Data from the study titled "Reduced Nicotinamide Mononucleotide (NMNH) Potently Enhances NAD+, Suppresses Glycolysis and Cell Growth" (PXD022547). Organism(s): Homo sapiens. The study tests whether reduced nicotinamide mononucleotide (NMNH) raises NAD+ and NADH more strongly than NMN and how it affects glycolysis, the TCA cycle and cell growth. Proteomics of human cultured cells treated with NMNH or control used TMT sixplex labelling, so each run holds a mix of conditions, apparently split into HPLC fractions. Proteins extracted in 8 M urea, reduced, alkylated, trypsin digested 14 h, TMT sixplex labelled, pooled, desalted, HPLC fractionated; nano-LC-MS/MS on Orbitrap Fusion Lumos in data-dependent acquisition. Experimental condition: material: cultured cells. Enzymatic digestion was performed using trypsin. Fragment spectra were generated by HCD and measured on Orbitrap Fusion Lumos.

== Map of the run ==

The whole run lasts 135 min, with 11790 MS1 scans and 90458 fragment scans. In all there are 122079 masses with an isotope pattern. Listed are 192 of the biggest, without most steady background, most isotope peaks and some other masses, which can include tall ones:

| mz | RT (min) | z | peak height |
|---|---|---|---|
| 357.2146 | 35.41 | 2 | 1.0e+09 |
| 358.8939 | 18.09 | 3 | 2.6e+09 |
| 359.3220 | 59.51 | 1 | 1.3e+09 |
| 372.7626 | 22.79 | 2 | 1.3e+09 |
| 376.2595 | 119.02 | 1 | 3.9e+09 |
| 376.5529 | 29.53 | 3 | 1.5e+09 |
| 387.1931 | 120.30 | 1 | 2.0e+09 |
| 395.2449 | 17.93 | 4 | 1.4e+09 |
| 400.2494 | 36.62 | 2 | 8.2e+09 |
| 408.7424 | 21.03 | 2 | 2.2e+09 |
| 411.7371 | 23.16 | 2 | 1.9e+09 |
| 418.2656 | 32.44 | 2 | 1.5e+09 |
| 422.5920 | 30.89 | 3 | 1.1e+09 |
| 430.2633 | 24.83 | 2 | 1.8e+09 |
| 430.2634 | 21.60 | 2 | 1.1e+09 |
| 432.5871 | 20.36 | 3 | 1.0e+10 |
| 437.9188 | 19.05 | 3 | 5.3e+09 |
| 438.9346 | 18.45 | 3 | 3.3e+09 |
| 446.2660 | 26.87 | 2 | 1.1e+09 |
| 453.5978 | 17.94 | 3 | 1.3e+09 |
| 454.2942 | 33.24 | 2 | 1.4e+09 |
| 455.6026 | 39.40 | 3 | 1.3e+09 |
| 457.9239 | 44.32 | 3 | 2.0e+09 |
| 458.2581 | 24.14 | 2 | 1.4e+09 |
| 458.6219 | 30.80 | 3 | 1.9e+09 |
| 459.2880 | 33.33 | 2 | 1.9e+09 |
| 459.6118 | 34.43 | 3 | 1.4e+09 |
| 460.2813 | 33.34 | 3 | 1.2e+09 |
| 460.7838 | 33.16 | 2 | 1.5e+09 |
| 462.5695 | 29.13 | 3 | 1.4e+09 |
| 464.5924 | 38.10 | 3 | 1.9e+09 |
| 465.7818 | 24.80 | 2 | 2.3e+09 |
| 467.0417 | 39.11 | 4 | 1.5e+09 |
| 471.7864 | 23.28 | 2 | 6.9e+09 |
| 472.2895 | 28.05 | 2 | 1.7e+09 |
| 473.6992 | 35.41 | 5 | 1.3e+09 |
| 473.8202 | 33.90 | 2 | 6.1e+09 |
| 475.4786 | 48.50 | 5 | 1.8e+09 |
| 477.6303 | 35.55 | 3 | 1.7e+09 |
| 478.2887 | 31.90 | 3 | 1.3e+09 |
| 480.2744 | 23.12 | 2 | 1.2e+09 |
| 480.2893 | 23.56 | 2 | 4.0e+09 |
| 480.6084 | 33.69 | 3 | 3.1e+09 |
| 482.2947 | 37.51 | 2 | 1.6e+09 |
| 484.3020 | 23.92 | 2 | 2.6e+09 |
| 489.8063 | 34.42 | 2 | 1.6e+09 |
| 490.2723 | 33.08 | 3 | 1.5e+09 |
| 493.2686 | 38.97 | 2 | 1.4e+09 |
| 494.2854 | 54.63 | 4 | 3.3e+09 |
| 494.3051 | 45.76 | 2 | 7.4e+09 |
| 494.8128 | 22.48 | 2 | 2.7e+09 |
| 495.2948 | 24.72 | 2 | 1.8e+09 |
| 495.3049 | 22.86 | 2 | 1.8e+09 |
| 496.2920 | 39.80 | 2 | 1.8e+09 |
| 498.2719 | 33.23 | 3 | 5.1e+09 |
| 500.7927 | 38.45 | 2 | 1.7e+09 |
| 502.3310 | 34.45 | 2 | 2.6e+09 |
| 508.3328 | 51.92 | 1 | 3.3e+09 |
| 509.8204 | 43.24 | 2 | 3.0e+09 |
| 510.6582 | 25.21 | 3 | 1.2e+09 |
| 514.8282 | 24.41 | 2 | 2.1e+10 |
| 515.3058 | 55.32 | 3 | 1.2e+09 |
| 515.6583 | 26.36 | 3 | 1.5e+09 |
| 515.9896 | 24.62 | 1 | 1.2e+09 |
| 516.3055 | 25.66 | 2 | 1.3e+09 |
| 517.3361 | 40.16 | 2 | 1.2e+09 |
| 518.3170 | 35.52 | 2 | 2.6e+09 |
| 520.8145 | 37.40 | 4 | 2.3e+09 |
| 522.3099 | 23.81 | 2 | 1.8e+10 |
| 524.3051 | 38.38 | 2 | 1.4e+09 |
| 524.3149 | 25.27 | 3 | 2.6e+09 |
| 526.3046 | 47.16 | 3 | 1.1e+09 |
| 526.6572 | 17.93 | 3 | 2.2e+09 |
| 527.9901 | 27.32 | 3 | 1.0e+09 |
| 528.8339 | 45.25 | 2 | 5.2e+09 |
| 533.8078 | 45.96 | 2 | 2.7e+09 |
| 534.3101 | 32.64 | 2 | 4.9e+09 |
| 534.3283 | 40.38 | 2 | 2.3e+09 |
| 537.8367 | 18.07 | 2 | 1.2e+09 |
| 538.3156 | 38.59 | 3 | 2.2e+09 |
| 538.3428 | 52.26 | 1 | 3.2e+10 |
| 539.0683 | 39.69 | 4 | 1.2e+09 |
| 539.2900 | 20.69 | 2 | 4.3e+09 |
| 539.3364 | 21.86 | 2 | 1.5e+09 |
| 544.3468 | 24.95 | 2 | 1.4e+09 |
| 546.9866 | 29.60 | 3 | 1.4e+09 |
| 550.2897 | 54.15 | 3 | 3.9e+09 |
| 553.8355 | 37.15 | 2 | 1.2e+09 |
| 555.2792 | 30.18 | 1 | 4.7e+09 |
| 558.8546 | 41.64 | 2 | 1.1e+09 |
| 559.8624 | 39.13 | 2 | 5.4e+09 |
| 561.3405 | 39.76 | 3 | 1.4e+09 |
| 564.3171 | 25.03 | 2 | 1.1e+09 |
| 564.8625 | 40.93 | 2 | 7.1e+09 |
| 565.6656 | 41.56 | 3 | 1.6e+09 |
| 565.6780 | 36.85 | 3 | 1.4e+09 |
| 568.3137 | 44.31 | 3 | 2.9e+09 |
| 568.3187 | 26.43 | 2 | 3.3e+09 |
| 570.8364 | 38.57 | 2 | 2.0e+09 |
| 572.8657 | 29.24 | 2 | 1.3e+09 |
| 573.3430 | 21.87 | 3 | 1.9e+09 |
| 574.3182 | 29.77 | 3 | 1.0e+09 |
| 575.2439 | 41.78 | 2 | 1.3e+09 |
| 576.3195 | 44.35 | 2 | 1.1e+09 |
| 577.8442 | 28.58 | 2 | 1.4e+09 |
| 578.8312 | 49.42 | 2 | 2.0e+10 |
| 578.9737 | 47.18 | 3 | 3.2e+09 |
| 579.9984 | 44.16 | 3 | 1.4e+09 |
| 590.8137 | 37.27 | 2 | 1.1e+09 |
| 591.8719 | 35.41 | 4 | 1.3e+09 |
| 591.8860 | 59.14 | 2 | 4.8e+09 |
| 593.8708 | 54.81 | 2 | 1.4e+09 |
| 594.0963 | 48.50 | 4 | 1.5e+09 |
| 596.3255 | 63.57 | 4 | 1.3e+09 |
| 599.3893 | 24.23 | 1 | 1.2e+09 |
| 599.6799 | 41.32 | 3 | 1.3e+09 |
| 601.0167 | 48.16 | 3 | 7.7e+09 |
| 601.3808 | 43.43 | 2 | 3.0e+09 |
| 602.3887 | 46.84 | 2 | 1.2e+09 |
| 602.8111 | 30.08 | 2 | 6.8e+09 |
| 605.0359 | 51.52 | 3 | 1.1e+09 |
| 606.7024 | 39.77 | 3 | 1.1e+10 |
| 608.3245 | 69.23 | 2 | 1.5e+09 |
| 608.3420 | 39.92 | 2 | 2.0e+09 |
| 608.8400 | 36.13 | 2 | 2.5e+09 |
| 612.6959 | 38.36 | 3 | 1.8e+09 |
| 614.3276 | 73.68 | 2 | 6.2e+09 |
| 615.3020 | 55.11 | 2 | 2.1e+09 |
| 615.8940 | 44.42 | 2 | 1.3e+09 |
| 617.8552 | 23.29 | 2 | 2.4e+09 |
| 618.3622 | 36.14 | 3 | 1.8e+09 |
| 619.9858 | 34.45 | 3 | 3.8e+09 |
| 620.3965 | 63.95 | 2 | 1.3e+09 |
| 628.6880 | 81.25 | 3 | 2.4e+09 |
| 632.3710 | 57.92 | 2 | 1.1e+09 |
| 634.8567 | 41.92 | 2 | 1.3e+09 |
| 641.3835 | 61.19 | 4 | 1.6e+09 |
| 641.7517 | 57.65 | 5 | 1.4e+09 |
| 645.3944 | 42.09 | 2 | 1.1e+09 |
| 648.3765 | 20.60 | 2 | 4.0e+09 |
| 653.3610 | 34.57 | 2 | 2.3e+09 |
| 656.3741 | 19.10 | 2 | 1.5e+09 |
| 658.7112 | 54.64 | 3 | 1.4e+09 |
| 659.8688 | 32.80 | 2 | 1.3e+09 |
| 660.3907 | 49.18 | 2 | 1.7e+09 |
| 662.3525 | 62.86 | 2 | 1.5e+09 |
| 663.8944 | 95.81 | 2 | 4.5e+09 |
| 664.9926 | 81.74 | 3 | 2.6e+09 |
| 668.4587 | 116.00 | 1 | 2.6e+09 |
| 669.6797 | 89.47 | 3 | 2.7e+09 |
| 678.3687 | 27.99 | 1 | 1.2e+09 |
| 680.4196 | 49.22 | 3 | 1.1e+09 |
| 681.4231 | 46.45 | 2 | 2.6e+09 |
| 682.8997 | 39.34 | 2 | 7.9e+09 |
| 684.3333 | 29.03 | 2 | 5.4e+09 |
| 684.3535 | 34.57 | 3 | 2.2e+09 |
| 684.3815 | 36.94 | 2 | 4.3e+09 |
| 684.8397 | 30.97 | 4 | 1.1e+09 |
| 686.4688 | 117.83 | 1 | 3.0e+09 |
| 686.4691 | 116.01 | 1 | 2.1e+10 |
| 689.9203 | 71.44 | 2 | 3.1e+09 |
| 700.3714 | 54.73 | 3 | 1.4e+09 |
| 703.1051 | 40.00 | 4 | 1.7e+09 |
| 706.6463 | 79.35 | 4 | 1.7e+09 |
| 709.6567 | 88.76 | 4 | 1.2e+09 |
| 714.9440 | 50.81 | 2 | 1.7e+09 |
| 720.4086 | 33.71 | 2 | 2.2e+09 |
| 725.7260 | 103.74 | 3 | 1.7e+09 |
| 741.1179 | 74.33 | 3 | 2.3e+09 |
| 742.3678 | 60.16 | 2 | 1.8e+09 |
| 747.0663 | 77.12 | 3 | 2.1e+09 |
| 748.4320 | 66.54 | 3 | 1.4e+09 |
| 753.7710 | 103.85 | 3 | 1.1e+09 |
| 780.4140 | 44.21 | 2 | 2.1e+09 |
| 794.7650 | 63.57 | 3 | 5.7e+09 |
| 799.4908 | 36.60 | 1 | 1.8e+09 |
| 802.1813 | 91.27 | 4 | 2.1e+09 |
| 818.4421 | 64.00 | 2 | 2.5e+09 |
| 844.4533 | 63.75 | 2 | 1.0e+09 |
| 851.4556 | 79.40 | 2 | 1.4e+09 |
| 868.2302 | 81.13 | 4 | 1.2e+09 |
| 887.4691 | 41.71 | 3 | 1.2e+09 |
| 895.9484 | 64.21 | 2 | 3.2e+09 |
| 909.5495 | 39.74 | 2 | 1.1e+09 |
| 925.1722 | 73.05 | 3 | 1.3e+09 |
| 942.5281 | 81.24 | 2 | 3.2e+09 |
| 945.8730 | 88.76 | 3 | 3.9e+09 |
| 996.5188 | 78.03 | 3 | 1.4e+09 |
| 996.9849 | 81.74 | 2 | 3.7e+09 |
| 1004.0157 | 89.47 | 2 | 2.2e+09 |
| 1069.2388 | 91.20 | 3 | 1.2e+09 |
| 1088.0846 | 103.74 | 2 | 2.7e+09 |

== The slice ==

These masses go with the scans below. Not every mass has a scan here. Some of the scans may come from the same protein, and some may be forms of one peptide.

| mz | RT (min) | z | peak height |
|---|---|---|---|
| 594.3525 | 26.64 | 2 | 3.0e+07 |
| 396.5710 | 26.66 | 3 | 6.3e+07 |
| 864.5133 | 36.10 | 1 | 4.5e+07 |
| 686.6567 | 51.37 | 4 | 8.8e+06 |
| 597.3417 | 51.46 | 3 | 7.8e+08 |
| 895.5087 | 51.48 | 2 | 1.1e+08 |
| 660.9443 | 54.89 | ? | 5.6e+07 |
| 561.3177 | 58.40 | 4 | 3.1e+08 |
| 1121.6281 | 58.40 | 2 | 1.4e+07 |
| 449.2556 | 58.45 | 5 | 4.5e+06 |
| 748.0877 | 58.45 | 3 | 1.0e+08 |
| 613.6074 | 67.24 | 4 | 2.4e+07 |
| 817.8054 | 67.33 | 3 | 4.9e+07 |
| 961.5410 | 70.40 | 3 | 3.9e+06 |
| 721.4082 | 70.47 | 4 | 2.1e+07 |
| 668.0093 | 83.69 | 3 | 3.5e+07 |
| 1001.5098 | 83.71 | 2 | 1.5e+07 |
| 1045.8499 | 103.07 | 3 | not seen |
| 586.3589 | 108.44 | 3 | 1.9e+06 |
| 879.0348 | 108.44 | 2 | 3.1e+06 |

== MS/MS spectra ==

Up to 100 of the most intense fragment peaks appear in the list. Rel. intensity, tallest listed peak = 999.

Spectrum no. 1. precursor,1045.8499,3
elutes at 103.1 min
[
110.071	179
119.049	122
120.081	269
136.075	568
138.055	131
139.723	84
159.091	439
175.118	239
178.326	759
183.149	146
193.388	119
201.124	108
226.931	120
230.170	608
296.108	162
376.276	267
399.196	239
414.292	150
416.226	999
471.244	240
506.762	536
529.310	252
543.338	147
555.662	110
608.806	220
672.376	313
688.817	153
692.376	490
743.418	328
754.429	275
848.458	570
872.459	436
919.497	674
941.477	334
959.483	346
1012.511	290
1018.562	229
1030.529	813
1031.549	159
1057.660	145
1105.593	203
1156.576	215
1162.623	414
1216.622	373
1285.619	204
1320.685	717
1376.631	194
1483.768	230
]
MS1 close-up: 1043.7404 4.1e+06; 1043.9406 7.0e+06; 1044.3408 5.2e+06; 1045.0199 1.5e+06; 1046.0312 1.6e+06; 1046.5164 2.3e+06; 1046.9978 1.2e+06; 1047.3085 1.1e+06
Interpretation: [+229.1629]-EALEAESAWC[+57.0215]YLYGTGSVAGVYLPGSR
Estimated probability: 0.99
Identified fragments:
136.075: immonium Y
159.091: immonium W
175.118: y1
230.170: tag ion
399.196: y4-NH3
416.226: y4
529.310: y5
543.338: b3
672.376: b4
692.376: y6
743.418: b5
848.458: y8
872.459: b6
919.497: y9
941.477: b7-H2O
959.483: b7
1012.511: b8-H2O
1018.562: y10
1030.529: b8
1105.593: y11
1162.623: y12
1216.622: b9
1320.685: y14
1376.631: b10
1483.768: y15

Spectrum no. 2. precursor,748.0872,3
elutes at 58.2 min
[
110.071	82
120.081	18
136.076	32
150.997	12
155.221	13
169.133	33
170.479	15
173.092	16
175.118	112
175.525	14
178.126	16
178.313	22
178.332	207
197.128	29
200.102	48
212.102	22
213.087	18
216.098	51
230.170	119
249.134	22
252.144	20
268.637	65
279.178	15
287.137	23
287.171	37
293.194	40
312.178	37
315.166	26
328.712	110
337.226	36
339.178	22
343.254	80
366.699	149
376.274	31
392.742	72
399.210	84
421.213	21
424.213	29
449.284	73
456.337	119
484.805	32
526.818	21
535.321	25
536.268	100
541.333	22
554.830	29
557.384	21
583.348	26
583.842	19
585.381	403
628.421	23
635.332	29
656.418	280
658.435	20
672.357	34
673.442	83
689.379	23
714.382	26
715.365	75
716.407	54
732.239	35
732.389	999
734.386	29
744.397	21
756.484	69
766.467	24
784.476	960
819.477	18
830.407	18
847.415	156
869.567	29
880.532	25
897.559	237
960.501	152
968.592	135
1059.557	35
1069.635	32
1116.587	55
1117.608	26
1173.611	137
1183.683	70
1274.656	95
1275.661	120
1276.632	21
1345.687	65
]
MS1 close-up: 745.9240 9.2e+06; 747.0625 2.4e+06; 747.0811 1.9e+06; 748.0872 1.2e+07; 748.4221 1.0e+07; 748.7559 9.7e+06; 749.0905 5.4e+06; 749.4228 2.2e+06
Interpretation: [+229.1629]-LLEAQIATGGVIDPVHSHR
Estimated probability: 0.99
Identified fragments:
110.071: immonium H
169.133: PV-CO internal
173.092: AT internal
175.118: y1
197.128: PV internal
200.102: AQ internal
213.087: DP internal
216.098: TGG internal
230.170: tag ion
268.637: y4^2+
287.137: ATGG internal
312.178: y2
315.166: TGGV internal
343.254: b1
366.699: y6^2+
399.210: y3
424.213: y7^2+
456.337: b2
536.268: y4
557.384: a3
585.381: b3
628.421: a4
635.332: y5
656.418: b4
714.382: y6-H2O
715.365: y6-NH3
732.389: y6
756.484: a5
766.467: b5-H2O
784.476: b5
847.415: y7
869.567: a6
880.532: b6-NH3
897.559: b6
960.501: y8
968.592: b7
1059.557: y9
1069.635: b8
1116.587: y10
1173.611: y11
1183.683: b10
1274.656: y12
1275.661: y12 iso1
1345.687: y13

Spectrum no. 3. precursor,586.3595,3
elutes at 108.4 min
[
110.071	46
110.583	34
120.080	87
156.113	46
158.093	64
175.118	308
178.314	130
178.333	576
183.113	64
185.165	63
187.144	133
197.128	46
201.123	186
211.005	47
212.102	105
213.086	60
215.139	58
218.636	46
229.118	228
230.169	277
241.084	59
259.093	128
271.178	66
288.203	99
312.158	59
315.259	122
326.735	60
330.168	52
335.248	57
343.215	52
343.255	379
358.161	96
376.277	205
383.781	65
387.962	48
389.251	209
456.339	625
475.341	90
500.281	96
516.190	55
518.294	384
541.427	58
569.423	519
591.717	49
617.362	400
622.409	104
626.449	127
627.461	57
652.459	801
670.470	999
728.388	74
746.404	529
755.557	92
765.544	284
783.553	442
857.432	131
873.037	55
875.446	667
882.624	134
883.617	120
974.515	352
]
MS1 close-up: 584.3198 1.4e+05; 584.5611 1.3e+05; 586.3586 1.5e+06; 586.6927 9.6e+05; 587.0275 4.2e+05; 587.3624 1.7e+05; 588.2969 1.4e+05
Interpretation: [+229.1629]-ILITIVEEVETLR
Estimated probability: 0.99
Identified fragments:
158.093: y1-NH3
175.118: y1
187.144: IT-CO internal
197.128: IT-H2O internal
201.123: VE-CO internal
215.139: IT internal
229.118: VE internal
230.169: tag ion
241.084: EE-H2O internal
259.093: EE internal
271.178: y2-NH3
288.203: y2
312.158: VET-H2O internal
315.259: a1
330.168: VET internal
343.255: b1
358.161: VEE internal
389.251: y3
456.339: b2
500.281: y4-H2O
518.294: y4
541.427: a3
569.423: b3
617.362: y5
652.459: b4-H2O
670.470: b4
728.388: y6-H2O
746.404: y6
755.557: a5
765.544: b5-H2O
783.553: b5
857.432: y7-H2O
875.446: y7
882.624: b6
974.515: y8

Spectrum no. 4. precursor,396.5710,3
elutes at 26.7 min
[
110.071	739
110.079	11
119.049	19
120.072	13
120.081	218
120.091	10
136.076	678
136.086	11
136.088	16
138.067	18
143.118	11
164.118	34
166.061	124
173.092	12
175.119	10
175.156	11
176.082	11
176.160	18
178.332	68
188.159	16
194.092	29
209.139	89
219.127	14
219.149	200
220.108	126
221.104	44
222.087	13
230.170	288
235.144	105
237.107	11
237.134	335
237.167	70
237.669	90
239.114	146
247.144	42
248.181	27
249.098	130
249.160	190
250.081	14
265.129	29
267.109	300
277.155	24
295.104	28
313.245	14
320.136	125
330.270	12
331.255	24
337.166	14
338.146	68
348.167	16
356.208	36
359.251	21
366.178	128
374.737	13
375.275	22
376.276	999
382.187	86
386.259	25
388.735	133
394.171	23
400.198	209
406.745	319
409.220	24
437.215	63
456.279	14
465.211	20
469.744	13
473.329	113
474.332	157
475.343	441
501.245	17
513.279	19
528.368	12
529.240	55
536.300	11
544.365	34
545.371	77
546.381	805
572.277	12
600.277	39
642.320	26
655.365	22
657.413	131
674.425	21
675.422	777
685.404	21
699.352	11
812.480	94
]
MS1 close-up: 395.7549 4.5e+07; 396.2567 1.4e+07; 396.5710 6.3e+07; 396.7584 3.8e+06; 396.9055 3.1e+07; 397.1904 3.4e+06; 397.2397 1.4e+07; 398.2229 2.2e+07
Interpretation: LYVHEAVK[+229.1629]
Estimated probability: 0.99
Identified fragments:
110.071: immonium H
136.076: immonium Y
209.139: VH-CO internal
230.170: tag ion
237.134: VH internal
239.114: HE-CO internal
249.098: HE-H2O internal
249.160: a2
267.109: HE internal
277.155: b2
320.136: HEA-H2O internal
338.146: HEA internal
348.167: VHE-H2O internal
359.251: y1-NH3
366.178: VHE internal
376.276: y1
400.198: YVH internal
406.745: y5^2+
437.215: VHEA internal
456.279: y6^2+
475.343: y2
513.279: b4
528.368: y3-H2O
529.240: YVHE internal
546.381: y3
642.320: b5
657.413: y4-H2O
675.422: y4
812.480: y5

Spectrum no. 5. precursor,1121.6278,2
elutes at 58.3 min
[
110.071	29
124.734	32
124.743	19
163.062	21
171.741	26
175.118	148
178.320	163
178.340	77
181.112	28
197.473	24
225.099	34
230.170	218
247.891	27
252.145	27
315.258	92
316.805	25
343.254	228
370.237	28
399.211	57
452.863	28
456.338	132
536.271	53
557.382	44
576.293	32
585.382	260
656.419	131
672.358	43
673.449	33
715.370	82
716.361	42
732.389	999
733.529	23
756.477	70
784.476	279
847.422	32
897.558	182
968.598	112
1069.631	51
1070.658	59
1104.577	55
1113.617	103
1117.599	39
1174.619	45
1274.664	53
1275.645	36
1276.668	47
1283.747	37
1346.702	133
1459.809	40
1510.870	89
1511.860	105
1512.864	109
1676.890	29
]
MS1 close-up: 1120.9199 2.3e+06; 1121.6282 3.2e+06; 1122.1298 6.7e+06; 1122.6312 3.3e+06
The same neutral mass as scan 2, at another charge and at about the same time. The peaks in common include scan 2's b6, b7, y1, y3, y4, y6, y7 and y12.
Interpretation: [+229.1629]-LLEAQIATGGVIDPVHSHR
Estimated probability: 0.99
Identified fragments:
110.071: immonium H
175.118: y1
225.099: HS internal
230.170: tag ion
315.258: a1
343.254: b1
399.211: y3
456.338: b2
536.271: y4
557.382: a3
585.382: b3
656.419: b4
715.370: y6-NH3
732.389: y6
756.477: a5
784.476: b5
847.422: y7
897.558: b6
968.598: b7
1274.664: y12
1510.870: b13
1511.860: b13 iso1
1512.864: b13 iso2

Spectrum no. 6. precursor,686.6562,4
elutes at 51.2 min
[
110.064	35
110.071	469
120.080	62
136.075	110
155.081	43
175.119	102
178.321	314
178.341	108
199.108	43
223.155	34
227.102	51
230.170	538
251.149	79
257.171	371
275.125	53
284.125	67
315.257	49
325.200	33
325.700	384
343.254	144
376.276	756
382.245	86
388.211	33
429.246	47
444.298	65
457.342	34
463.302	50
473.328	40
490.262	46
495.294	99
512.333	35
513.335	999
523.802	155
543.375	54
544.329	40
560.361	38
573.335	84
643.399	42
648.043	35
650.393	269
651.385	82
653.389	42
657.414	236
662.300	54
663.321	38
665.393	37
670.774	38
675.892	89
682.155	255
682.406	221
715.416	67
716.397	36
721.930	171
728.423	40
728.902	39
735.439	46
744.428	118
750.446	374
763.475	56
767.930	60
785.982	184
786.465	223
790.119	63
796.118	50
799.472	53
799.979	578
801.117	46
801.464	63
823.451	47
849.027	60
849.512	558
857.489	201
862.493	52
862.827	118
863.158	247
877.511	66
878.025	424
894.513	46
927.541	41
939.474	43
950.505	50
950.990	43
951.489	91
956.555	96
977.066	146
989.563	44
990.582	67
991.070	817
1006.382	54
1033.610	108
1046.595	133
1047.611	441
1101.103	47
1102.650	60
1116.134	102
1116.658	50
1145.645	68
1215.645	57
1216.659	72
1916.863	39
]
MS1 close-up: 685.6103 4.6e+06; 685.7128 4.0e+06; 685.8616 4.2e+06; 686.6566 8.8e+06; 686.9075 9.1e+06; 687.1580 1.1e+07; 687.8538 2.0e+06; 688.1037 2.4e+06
Interpretation: [+229.1629]-LTVNEAVK[+229.1629]EGVVGPELHHK[+229.1629]
Estimated probability: 0.99
Identified fragments:
110.071: immonium H
155.081: GP internal
199.108: PE-CO internal
223.155: LH-CO internal
227.102: PE internal
230.170: tag ion
251.149: LH internal
257.171: y2^2+
275.125: HH internal
284.125: GPE internal
315.257: a1
325.700: y3^2+
343.254: b1
376.276: y1
382.245: y4^2+
388.211: LHH internal
444.298: b2
495.294: y6^2+
513.335: y2
523.802: y7^2+
543.375: b3
544.329: K[+229.1629]EG internal
573.335: y8^2+
643.399: VK[+229.1629]EG internal
650.393: y3
651.385: y10^2+
653.389: y14^3+
657.414: b4
682.155: parent-H2O^4+
682.406: parent-NH3^4+
721.930: b9^2+
744.428: b17^3+
750.446: b10^2+
763.475: y4
786.465: b5
790.119: b18^3+
799.979: b11^2+
801.117: y18^3+
849.512: b12^2+
857.489: b6
878.025: b13^2+
956.555: b7
989.563: y6
991.070: b15^2+
1046.595: y7
1047.611: b16^2+
1116.134: b17^2+
1145.645: y8

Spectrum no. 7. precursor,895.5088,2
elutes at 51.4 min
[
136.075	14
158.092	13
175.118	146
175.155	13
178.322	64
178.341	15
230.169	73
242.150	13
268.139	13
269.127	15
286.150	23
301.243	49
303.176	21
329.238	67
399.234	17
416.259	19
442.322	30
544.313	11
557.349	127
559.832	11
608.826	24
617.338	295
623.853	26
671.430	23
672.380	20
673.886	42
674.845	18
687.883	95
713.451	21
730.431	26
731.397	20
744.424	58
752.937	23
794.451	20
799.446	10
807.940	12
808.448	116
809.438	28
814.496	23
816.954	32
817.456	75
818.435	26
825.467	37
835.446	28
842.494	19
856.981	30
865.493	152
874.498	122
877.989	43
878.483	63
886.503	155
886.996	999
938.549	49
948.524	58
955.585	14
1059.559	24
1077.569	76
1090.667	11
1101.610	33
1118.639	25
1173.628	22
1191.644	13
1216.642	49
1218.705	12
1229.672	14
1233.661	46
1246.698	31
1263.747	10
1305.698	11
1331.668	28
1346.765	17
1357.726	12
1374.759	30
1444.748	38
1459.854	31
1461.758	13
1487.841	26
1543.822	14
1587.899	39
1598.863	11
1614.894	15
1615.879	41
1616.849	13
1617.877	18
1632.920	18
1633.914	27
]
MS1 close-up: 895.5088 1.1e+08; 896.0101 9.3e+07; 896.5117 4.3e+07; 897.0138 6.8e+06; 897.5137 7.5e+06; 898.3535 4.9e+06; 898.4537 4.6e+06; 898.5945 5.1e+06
Interpretation: [+229.1629]-VIDRELYQQLQR
Estimated probability: 0.99
Identified fragments:
136.075: immonium Y
158.092: y1-NH3
175.118: y1
230.169: tag ion
242.150: QL internal
286.150: y2-NH3
301.243: a1
303.176: y2
329.238: b1
399.234: y3-NH3
416.259: y3
442.322: b2
544.313: y4
557.349: b3
608.826: y9-NH3^2+
617.338: y9^2+
623.853: b8^2+
672.380: y5
674.845: y10^2+
687.883: b9^2+
713.451: b4
731.397: y11^2+
744.424: b10^2+
799.446: b11-H2O^2+
808.448: b11^2+
814.496: a5
825.467: b5-NH3
835.446: y6
842.494: b5
886.503: parent-H2O^2+
886.996: parent-NH3^2+
938.549: b6-NH3
948.524: y7
955.585: b6
1059.559: y8-H2O
1077.569: y8
1101.610: b7-NH3
1118.639: b7
1216.642: y9-NH3
1218.705: a8
1229.672: b8-NH3
1233.661: y9
1246.698: b8
1331.668: y10-NH3
1346.765: a9
1357.726: b9-NH3
1374.759: b9
1444.748: y11-NH3
1459.854: a10
1487.841: b10
1587.899: a11
1598.863: b11-NH3
1615.879: b11

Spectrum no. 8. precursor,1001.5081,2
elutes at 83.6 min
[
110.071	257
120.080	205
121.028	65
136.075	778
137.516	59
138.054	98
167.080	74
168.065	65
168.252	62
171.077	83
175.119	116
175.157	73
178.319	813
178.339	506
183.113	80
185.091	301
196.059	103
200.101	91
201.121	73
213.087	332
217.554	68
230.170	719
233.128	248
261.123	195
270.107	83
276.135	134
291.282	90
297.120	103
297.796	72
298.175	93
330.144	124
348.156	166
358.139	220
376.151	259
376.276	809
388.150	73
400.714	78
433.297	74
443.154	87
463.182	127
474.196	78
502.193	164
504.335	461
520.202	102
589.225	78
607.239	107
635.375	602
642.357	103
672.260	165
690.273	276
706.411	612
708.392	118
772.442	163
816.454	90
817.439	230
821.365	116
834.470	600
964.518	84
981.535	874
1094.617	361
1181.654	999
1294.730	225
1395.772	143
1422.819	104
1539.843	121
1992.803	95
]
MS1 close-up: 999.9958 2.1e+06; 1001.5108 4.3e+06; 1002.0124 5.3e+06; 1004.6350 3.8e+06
Interpretation: DPYSGSTISLFQAMQK[+229.1629]
Estimated probability: 0.99
Identified fragments:
120.080: immonium F
136.075: immonium Y
183.113: IS-H2O internal
185.091: a2
200.101: QA internal
201.121: IS internal
213.087: b2
230.170: tag ion
233.128: PY-CO internal
261.123: PY internal
276.135: FQ internal
348.156: a3
358.139: b3-H2O
376.151: b3
376.276: y1
463.182: b4
502.193: b5-H2O
504.335: y2
520.202: b5
589.225: b6-H2O
607.239: b6
635.375: y3
690.273: b7-H2O
706.411: y4
817.439: y5-NH3
821.365: b8
834.470: y5
964.518: y6-NH3
981.535: y6
1094.617: y7
1181.654: y8
1294.730: y9
1395.772: y10
1539.843: y12

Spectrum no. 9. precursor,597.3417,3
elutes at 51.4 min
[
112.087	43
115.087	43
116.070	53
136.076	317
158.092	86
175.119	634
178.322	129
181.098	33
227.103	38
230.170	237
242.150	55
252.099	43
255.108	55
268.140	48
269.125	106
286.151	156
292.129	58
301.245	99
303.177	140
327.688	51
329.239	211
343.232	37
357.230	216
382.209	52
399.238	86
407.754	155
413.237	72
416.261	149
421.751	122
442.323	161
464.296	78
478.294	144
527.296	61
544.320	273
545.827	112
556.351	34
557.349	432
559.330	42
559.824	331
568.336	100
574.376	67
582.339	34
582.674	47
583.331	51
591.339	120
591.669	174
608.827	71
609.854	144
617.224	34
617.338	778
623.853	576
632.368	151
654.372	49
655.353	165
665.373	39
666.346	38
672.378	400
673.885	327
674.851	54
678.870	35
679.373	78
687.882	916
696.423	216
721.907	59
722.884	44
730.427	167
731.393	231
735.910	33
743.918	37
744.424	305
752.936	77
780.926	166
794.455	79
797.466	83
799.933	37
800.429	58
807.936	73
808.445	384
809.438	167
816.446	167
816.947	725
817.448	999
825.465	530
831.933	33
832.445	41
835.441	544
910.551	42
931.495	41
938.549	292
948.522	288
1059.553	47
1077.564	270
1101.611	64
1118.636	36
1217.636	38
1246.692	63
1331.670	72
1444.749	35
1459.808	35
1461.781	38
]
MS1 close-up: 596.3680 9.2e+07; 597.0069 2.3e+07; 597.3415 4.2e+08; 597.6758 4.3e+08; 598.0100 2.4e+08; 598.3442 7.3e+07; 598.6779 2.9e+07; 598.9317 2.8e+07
Same neutral mass as scan 7, in a different charge state and at about the same time. Shared peaks include that scan's y4, y5, y6, y7, y8, y9^2+, y10^2+ and y11^2+.
Interpretation: [+229.1629]-VIDRELYQQLQR
Estimated probability: 0.99
Identified fragments:
112.087: immonium R-NH3
136.076: immonium Y
158.092: y1-NH3
175.119: y1
230.170: tag ion
242.150: QL internal
286.151: y2-NH3
292.129: YQ internal
301.245: a1
303.177: y2
329.239: b1
357.230: b4^2+
399.238: y3-NH3
413.237: b5-NH3^2+
416.261: y3
421.751: b5^2+
442.323: b2
478.294: b6^2+
527.296: y4-NH3
544.320: y4
557.349: b3
559.824: b7^2+
591.339: parent-H2O^3+
591.669: parent-NH3^3+
608.827: y9-NH3^2+
617.338: y9^2+
623.853: b8^2+
655.353: y5-NH3
672.378: y5
674.851: y10^2+
679.373: b9-NH3^2+
687.882: b9^2+
696.423: b4-NH3
722.884: y11-NH3^2+
731.393: y11^2+
735.910: b10-NH3^2+
744.424: b10^2+
799.933: b11-NH3^2+
800.429: b11-NH3^2+ iso1
808.445: b11^2+
825.465: b5-NH3
835.441: y6
931.495: y7-NH3
938.549: b6-NH3
948.522: y7
1059.553: y8-H2O
1077.564: y8
1101.611: b7-NH3
1118.636: b7
1246.692: b8
1331.670: y10-NH3
1444.749: y11-NH3
1461.781: y11

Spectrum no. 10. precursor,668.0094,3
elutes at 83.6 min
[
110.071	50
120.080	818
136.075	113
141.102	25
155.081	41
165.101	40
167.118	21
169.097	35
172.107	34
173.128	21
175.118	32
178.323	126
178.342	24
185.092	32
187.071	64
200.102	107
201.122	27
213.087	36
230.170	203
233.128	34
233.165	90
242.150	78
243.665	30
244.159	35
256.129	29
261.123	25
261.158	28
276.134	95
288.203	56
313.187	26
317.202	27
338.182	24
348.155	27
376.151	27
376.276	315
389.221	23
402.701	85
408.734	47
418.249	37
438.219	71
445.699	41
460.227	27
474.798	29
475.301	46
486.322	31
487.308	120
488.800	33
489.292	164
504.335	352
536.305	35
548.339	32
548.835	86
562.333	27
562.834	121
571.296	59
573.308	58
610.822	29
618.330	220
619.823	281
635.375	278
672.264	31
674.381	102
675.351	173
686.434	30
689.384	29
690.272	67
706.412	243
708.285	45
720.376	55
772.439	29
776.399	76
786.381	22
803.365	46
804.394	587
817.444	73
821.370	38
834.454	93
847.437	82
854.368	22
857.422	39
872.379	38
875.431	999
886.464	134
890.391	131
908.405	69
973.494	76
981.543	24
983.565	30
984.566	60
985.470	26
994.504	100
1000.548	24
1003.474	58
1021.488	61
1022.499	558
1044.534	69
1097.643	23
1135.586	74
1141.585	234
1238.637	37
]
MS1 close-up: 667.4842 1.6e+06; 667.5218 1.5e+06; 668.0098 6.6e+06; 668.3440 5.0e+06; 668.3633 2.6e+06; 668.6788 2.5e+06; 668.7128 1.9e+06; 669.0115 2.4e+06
The same neutral mass as scan 8, at another charge and at about the same time. Recurring here: scan 8's b2, b3, b8, y1, y2, y3, y4 and y6.
Interpretation: DPYSGSTISLFQAMQK[+229.1629]
Estimated probability: 0.99
Identified fragments:
120.080: immonium F
136.075: immonium Y
185.092: a2
213.087: b2
230.170: tag ion
244.159: y2-NH3^2+
348.155: a3
376.151: b3
376.276: y1
389.221: LFQ internal
486.322: y2-H2O
487.308: y2-NH3
504.335: y2
635.375: y3
689.384: y4-NH3
690.272: b7-H2O
706.412: y4
708.285: b7
803.365: b8-H2O
817.444: y5-NH3
821.370: b8
886.464: y14-H2O^2+
890.391: b9-H2O
908.405: b9
981.543: y6
1003.474: b10-H2O
1021.488: b10

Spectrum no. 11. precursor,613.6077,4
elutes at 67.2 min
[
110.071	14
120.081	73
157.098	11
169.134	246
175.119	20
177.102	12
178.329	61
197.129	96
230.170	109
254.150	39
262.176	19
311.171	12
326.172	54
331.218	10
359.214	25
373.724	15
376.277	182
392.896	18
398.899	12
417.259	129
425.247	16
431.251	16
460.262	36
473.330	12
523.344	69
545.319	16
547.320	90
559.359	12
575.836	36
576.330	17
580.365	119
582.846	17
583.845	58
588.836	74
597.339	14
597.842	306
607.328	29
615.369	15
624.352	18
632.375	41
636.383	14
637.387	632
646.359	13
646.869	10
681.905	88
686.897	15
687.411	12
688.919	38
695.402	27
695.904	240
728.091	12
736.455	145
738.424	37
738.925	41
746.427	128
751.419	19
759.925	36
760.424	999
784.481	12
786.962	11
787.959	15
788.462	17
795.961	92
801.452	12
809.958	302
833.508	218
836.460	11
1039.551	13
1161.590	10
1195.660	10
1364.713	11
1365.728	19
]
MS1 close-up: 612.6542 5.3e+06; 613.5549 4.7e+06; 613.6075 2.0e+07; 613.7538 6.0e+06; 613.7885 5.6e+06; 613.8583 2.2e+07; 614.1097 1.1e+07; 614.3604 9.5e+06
Interpretation: [+229.1629]-ETFEK[+229.1629]TPVEVPVGGFK[+229.1629]
Estimated probability: 0.99
Identified fragments:
120.081: immonium F
157.098: VG internal
169.134: PV-CO internal
197.129: PV internal
230.170: tag ion
254.150: PVG internal
262.176: y2^2+
311.171: PVGG internal
326.172: PVE internal
331.218: a1
359.214: b1
376.277: y1
417.259: y6^2+
460.262: b2
523.344: y2
547.320: b5^2+
580.365: y3
588.836: b6-H2O^2+
597.842: b6^2+
607.328: b3
637.387: y4
686.897: b8-H2O^2+
695.904: b8^2+
736.455: y5
751.419: b9-H2O^2+
760.424: b9^2+
801.452: b10-NH3^2+
809.958: b10^2+
833.508: y6

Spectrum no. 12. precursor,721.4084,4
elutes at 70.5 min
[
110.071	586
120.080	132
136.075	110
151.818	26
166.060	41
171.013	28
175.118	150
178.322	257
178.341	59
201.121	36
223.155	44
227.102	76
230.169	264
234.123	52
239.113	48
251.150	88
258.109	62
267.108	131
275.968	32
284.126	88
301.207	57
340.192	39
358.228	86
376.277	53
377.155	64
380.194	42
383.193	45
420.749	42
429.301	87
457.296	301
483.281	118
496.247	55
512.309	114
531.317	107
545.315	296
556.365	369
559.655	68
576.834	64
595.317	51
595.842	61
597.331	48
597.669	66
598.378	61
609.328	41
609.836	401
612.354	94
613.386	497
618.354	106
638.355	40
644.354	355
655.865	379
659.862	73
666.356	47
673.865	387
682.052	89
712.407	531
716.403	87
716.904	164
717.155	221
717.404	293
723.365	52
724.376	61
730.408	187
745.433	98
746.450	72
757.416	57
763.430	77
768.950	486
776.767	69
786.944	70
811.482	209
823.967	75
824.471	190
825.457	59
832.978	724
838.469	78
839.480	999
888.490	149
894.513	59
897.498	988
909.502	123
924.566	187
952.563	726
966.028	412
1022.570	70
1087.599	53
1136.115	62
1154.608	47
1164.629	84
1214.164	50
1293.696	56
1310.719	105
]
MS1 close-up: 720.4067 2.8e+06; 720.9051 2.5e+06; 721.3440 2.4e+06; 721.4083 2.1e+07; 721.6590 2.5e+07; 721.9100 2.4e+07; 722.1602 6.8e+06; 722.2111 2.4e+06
Interpretation: [+229.1629]-AGVVGPELHEQLLSAEK[+229.1629]AVTGYR
Estimated probability: 0.99
Identified fragments:
110.071: immonium H
136.075: immonium Y
175.118: y1
201.121: LS internal
223.155: LH-CO internal
227.102: PE internal
230.169: tag ion
239.113: HE-CO internal
251.150: LH internal
258.109: EQ internal
267.108: HE internal
284.126: GPE internal
301.207: b1
358.228: b2
380.194: ELH internal
383.193: VGPE internal
429.301: a3
457.296: b3
496.247: y4
512.309: y7^2+
545.315: b9^2+
556.365: b4
576.834: y8^2+
595.317: y5
609.836: b10^2+
612.354: y9^2+
613.386: b5
644.354: y15^3+
655.865: y10^2+
666.356: y6
673.865: b11^2+
682.052: y16^3+
712.407: y11^2+
716.904: parent-H2O^4+
717.155: parent-NH3^4+
717.404: parent-NH3^4+ iso1
730.408: b12^2+
757.416: y18^3+
763.430: b18^3+
768.950: y12^2+
786.944: b13^2+
811.482: a7
823.967: y13-H2O^2+
824.471: y13-NH3^2+
832.978: y13^2+
839.480: b7
888.490: y14-H2O^2+
897.498: y14^2+
924.566: a8
952.563: b8
966.028: y15^2+
1022.570: y16^2+
1293.696: y10-NH3
1310.719: y10

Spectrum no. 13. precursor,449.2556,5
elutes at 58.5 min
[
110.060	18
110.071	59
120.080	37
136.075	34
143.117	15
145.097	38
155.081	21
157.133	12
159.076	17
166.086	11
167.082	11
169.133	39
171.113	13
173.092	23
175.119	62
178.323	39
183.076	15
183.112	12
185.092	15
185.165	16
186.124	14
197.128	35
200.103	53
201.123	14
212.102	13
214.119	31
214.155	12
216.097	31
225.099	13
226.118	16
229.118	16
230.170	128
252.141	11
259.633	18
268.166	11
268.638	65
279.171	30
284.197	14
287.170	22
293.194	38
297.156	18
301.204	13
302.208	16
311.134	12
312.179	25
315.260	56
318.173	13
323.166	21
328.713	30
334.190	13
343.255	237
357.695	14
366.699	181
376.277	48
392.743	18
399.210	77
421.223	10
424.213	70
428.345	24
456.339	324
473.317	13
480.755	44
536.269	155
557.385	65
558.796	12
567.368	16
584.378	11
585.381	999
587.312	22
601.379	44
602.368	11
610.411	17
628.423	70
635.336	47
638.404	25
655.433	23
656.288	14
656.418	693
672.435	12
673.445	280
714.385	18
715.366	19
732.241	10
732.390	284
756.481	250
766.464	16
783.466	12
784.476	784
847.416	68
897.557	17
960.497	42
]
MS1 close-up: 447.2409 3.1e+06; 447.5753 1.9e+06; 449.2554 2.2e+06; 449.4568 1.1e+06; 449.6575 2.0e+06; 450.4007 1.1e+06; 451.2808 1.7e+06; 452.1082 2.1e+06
The same neutral mass as scan 5, in a different charge state and at about the same time. The peaks in common include that scan's b4, b5, b6, y1, y3, y4, y6 and y7.
Interpretation: [+229.1629]-LLEAQIATGGVIDPVHSHR
Estimated probability: 0.99
Identified fragments:
110.071: immonium H
145.097: AT-CO internal
155.081: AT-H2O internal
159.076: TG internal
169.133: PV-CO internal
173.092: AT internal
175.119: y1
197.128: PV internal
200.103: AQ internal
201.123: ID-CO internal
214.119: GGV internal
216.097: TGG internal
225.099: HS internal
229.118: ID internal
230.170: tag ion
259.633: y4-H2O^2+
268.638: y4^2+
312.179: y2
315.260: a1
318.173: y5^2+
334.190: PVH internal
343.255: b1
357.695: y6-H2O^2+
366.699: y6^2+
399.210: y3
424.213: y7^2+
428.345: a2
456.339: b2
480.755: y8^2+
536.269: y4
557.385: a3
558.796: y10^2+
567.368: b3-H2O
585.381: b3
587.312: y11^2+
628.423: a4
635.336: y5
638.404: b4-H2O
656.418: b4
714.385: y6-H2O
715.366: y6-NH3
732.390: y6
756.481: a5
766.464: b5-H2O
784.476: b5
847.416: y7
897.557: b6
960.497: y8

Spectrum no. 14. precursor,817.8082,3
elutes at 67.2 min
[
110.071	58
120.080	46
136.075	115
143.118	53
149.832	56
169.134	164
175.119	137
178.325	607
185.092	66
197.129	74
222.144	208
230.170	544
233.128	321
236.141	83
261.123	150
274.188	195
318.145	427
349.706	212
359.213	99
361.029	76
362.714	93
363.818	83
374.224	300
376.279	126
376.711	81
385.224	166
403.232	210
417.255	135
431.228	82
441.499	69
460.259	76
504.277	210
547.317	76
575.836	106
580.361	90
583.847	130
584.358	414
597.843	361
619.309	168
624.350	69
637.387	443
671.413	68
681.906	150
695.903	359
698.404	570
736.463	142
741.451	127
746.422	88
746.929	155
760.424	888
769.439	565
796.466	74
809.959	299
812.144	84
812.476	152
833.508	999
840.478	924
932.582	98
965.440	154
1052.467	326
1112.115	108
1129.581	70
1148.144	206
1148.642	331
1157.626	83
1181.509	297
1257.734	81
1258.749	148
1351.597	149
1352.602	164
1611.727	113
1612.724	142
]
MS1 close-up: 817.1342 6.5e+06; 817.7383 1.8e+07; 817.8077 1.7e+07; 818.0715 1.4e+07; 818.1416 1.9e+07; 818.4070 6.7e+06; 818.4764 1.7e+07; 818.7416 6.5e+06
The same neutral mass as scan 11, at another charge and at about the same time. The peaks in common include that scan's b9^2+, b10^2+, y1, y3, y4, y5, y6 and y6^2+.
Interpretation: [+229.1629]-ETFEK[+229.1629]TPVEVPVGGFK[+229.1629]
Estimated probability: 0.99
Identified fragments:
120.080: immonium F
230.170: tag ion
359.213: b1
376.279: y1
417.255: y6^2+
460.259: b2
547.317: b5^2+
580.361: y3
597.843: b6^2+
637.387: y4
695.903: b8^2+
698.404: y15^3+
736.463: y5
760.424: b9^2+
809.959: b10^2+
812.144: parent-NH3^3+
812.476: parent-NH3^3+ iso1
833.508: y6
932.582: y7
1257.734: y10

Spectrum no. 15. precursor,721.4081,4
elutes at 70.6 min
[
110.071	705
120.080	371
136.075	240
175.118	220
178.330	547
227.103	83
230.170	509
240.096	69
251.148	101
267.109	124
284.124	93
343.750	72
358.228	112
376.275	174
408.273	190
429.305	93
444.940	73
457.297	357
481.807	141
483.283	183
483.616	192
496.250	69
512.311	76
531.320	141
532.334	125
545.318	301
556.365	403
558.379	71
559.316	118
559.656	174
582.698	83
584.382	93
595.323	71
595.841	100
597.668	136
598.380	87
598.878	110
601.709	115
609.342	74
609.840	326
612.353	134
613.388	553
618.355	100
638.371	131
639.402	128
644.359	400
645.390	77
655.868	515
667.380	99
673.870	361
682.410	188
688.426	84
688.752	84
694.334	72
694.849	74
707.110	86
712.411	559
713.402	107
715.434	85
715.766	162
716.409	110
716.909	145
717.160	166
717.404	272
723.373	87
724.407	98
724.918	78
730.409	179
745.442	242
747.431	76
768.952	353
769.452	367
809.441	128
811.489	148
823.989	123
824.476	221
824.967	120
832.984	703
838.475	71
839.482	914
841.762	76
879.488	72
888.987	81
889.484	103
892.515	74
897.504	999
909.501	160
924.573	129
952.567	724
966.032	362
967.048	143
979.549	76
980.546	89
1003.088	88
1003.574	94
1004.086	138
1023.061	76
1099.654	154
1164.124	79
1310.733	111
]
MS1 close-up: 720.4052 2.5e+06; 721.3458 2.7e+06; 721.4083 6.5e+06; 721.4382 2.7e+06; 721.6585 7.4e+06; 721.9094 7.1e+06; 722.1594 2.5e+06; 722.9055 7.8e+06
Same precursor as scan 12 and at about the same time. Shared peaks include that scan's y10, y10^2+, y11^2+, y12^2+, y13^2+, y14^2+, y15^2+ and y15^3+.
Interpretation: [+229.1629]-AGVVGPELHEQLLSAEK[+229.1629]AVTGYR
Estimated probability: 0.99
Identified fragments:
110.071: immonium H
136.075: immonium Y
175.118: y1
227.103: PE internal
230.170: tag ion
251.148: LH internal
267.109: HE internal
284.124: GPE internal
358.228: b2
429.305: a3
457.297: b3
496.250: y4
512.311: y7^2+
545.318: b9^2+
556.365: b4
595.323: y5
609.840: b10^2+
612.353: y9^2+
613.388: b5
644.359: y15^3+
655.868: y10^2+
673.870: b11^2+
712.411: y11^2+
716.909: parent-H2O^4+
717.160: parent-NH3^4+
717.404: parent-NH3^4+ iso1
730.409: b12^2+
768.952: y12^2+
769.452: y12^2+ iso1
809.441: y20^3+
811.489: a7
824.476: y13-NH3^2+
832.984: y13^2+
839.482: b7
888.987: y14-NH3^2+
889.484: y14-NH3^2+ iso1
897.504: y14^2+
924.573: a8
952.567: b8
966.032: y15^2+
1164.124: y19^2+
1310.733: y10

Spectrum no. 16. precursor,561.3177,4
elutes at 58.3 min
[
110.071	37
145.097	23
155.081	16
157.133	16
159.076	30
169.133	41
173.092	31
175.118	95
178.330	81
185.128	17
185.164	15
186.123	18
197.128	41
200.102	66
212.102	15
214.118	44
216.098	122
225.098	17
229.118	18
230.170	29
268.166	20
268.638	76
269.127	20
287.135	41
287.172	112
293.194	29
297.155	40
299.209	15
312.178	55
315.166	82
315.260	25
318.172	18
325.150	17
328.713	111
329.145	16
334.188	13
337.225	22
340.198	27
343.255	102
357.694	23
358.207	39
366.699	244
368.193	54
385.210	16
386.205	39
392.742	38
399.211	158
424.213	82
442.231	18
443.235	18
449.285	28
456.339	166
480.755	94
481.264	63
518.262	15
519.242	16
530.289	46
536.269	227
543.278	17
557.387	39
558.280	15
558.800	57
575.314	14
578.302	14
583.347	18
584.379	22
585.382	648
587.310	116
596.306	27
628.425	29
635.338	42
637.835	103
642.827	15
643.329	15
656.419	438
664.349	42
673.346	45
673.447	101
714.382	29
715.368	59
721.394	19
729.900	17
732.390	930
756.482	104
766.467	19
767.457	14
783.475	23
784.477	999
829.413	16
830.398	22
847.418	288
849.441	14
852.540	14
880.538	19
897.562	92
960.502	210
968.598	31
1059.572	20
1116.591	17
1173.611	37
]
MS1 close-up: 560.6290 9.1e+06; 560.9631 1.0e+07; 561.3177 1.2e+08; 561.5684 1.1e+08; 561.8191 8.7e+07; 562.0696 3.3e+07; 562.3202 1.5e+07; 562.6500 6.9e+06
Same neutral mass as scan 13, in a different charge state and at about the same time. The peaks in common include scan 13's y6, y6^2+, y7, y7^2+, y8, y8^2+, y10^2+ and y11^2+.
Interpretation: [+229.1629]-LLEAQIATGGVIDPVHSHR
Estimated probability: 0.99
Identified fragments:
110.071: immonium H
145.097: AT-CO internal
155.081: AT-H2O internal
157.133: IA-CO internal
159.076: TG internal
169.133: PV-CO internal
173.092: AT internal
175.118: y1
185.128: IA internal
197.128: PV internal
200.102: AQ internal
214.118: GGV internal
216.098: TGG internal
225.098: HS internal
229.118: ID internal
230.170: tag ion
268.638: y4^2+
287.135: ATGG internal
312.178: y2
315.166: TGGV internal
315.260: a1
318.172: y5^2+
329.145: EAQ internal
334.188: PVH internal
343.255: b1
357.694: y6-H2O^2+
366.699: y6^2+
385.210: GVID internal
399.211: y3
424.213: y7^2+
442.231: LEAQ internal
456.339: b2
480.755: y8^2+
518.262: y4-H2O
519.242: y4-NH3
530.289: y9^2+
536.269: y4
557.387: a3
558.280: PVHSH internal
558.800: y10^2+
578.302: y11-H2O^2+
585.382: b3
587.310: y11^2+
596.306: y17^3+
628.425: a4
635.338: y5
637.835: y12^2+
656.419: b4
664.349: y13-H2O^2+
673.346: y13^2+
714.382: y6-H2O
715.368: y6-NH3
729.900: y14^2+
732.390: y6
756.482: a5
766.467: b5-H2O
767.457: b5-NH3
784.477: b5
829.413: y7-H2O
830.398: y7-NH3
847.418: y7
880.538: b6-NH3
897.562: b6
960.502: y8
968.598: b7
1059.572: y9
1116.591: y10
1173.611: y11

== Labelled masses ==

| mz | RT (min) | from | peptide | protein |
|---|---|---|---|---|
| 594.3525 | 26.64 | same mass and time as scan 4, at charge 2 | LYVHEAVK[+229.1629] | PLEC |
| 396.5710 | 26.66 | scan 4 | LYVHEAVK[+229.1629] | PLEC |
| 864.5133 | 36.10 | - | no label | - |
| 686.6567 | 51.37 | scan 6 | [+229.1629]-LTVNEAVK[+229.1629]EGVVGPELHHK[+229.1629] | PLEC |
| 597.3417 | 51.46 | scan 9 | [+229.1629]-VIDRELYQQLQR | PLEC |
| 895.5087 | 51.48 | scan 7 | [+229.1629]-VIDRELYQQLQR | PLEC |
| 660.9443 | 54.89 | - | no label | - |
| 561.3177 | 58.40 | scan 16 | [+229.1629]-LLEAQIATGGVIDPVHSHR | PLEC (or a close relative) |
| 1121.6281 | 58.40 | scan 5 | [+229.1629]-LLEAQIATGGVIDPVHSHR | PLEC (or a close relative) |
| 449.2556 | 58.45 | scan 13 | [+229.1629]-LLEAQIATGGVIDPVHSHR | PLEC (or a close relative) |
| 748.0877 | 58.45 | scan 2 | [+229.1629]-LLEAQIATGGVIDPVHSHR | PLEC (or a close relative) |
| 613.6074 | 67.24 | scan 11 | [+229.1629]-ETFEK[+229.1629]TPVEVPVGGFK[+229.1629] | PLEC |
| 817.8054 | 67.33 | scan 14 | [+229.1629]-ETFEK[+229.1629]TPVEVPVGGFK[+229.1629] | PLEC |
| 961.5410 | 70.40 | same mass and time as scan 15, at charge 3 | [+229.1629]-AGVVGPELHEQLLSAEK[+229.1629]AVTGYR | PLEC |
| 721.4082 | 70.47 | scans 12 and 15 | [+229.1629]-AGVVGPELHEQLLSAEK[+229.1629]AVTGYR | PLEC |
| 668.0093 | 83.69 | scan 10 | DPYSGSTISLFQAMQK[+229.1629] | PLEC |
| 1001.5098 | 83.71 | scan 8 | DPYSGSTISLFQAMQK[+229.1629] | PLEC |
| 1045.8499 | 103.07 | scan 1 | [+229.1629]-EALEAESAWC[+57.0215]YLYGTGSVAGVYLPGSR | PLEC |
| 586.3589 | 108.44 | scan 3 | [+229.1629]-ILITIVEEVETLR | PLEC |
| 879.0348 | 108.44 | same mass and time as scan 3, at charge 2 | [+229.1629]-ILITIVEEVETLR | PLEC |

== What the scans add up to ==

- Scans 1, 2, 3, 4, 5, 6, 7, 8, 9, 10, 11, 12, 13, 14, 15 and 16: 9 peptides of Plectin (PLEC, Q15149). These scans cover residues 2885-2903, 2942-2960, 3128-3139, 3369-3384, 3424-3436, 3544-3590 and 3812-3838 of its 4684 residues. 1 of the peptides could also come from a close relative.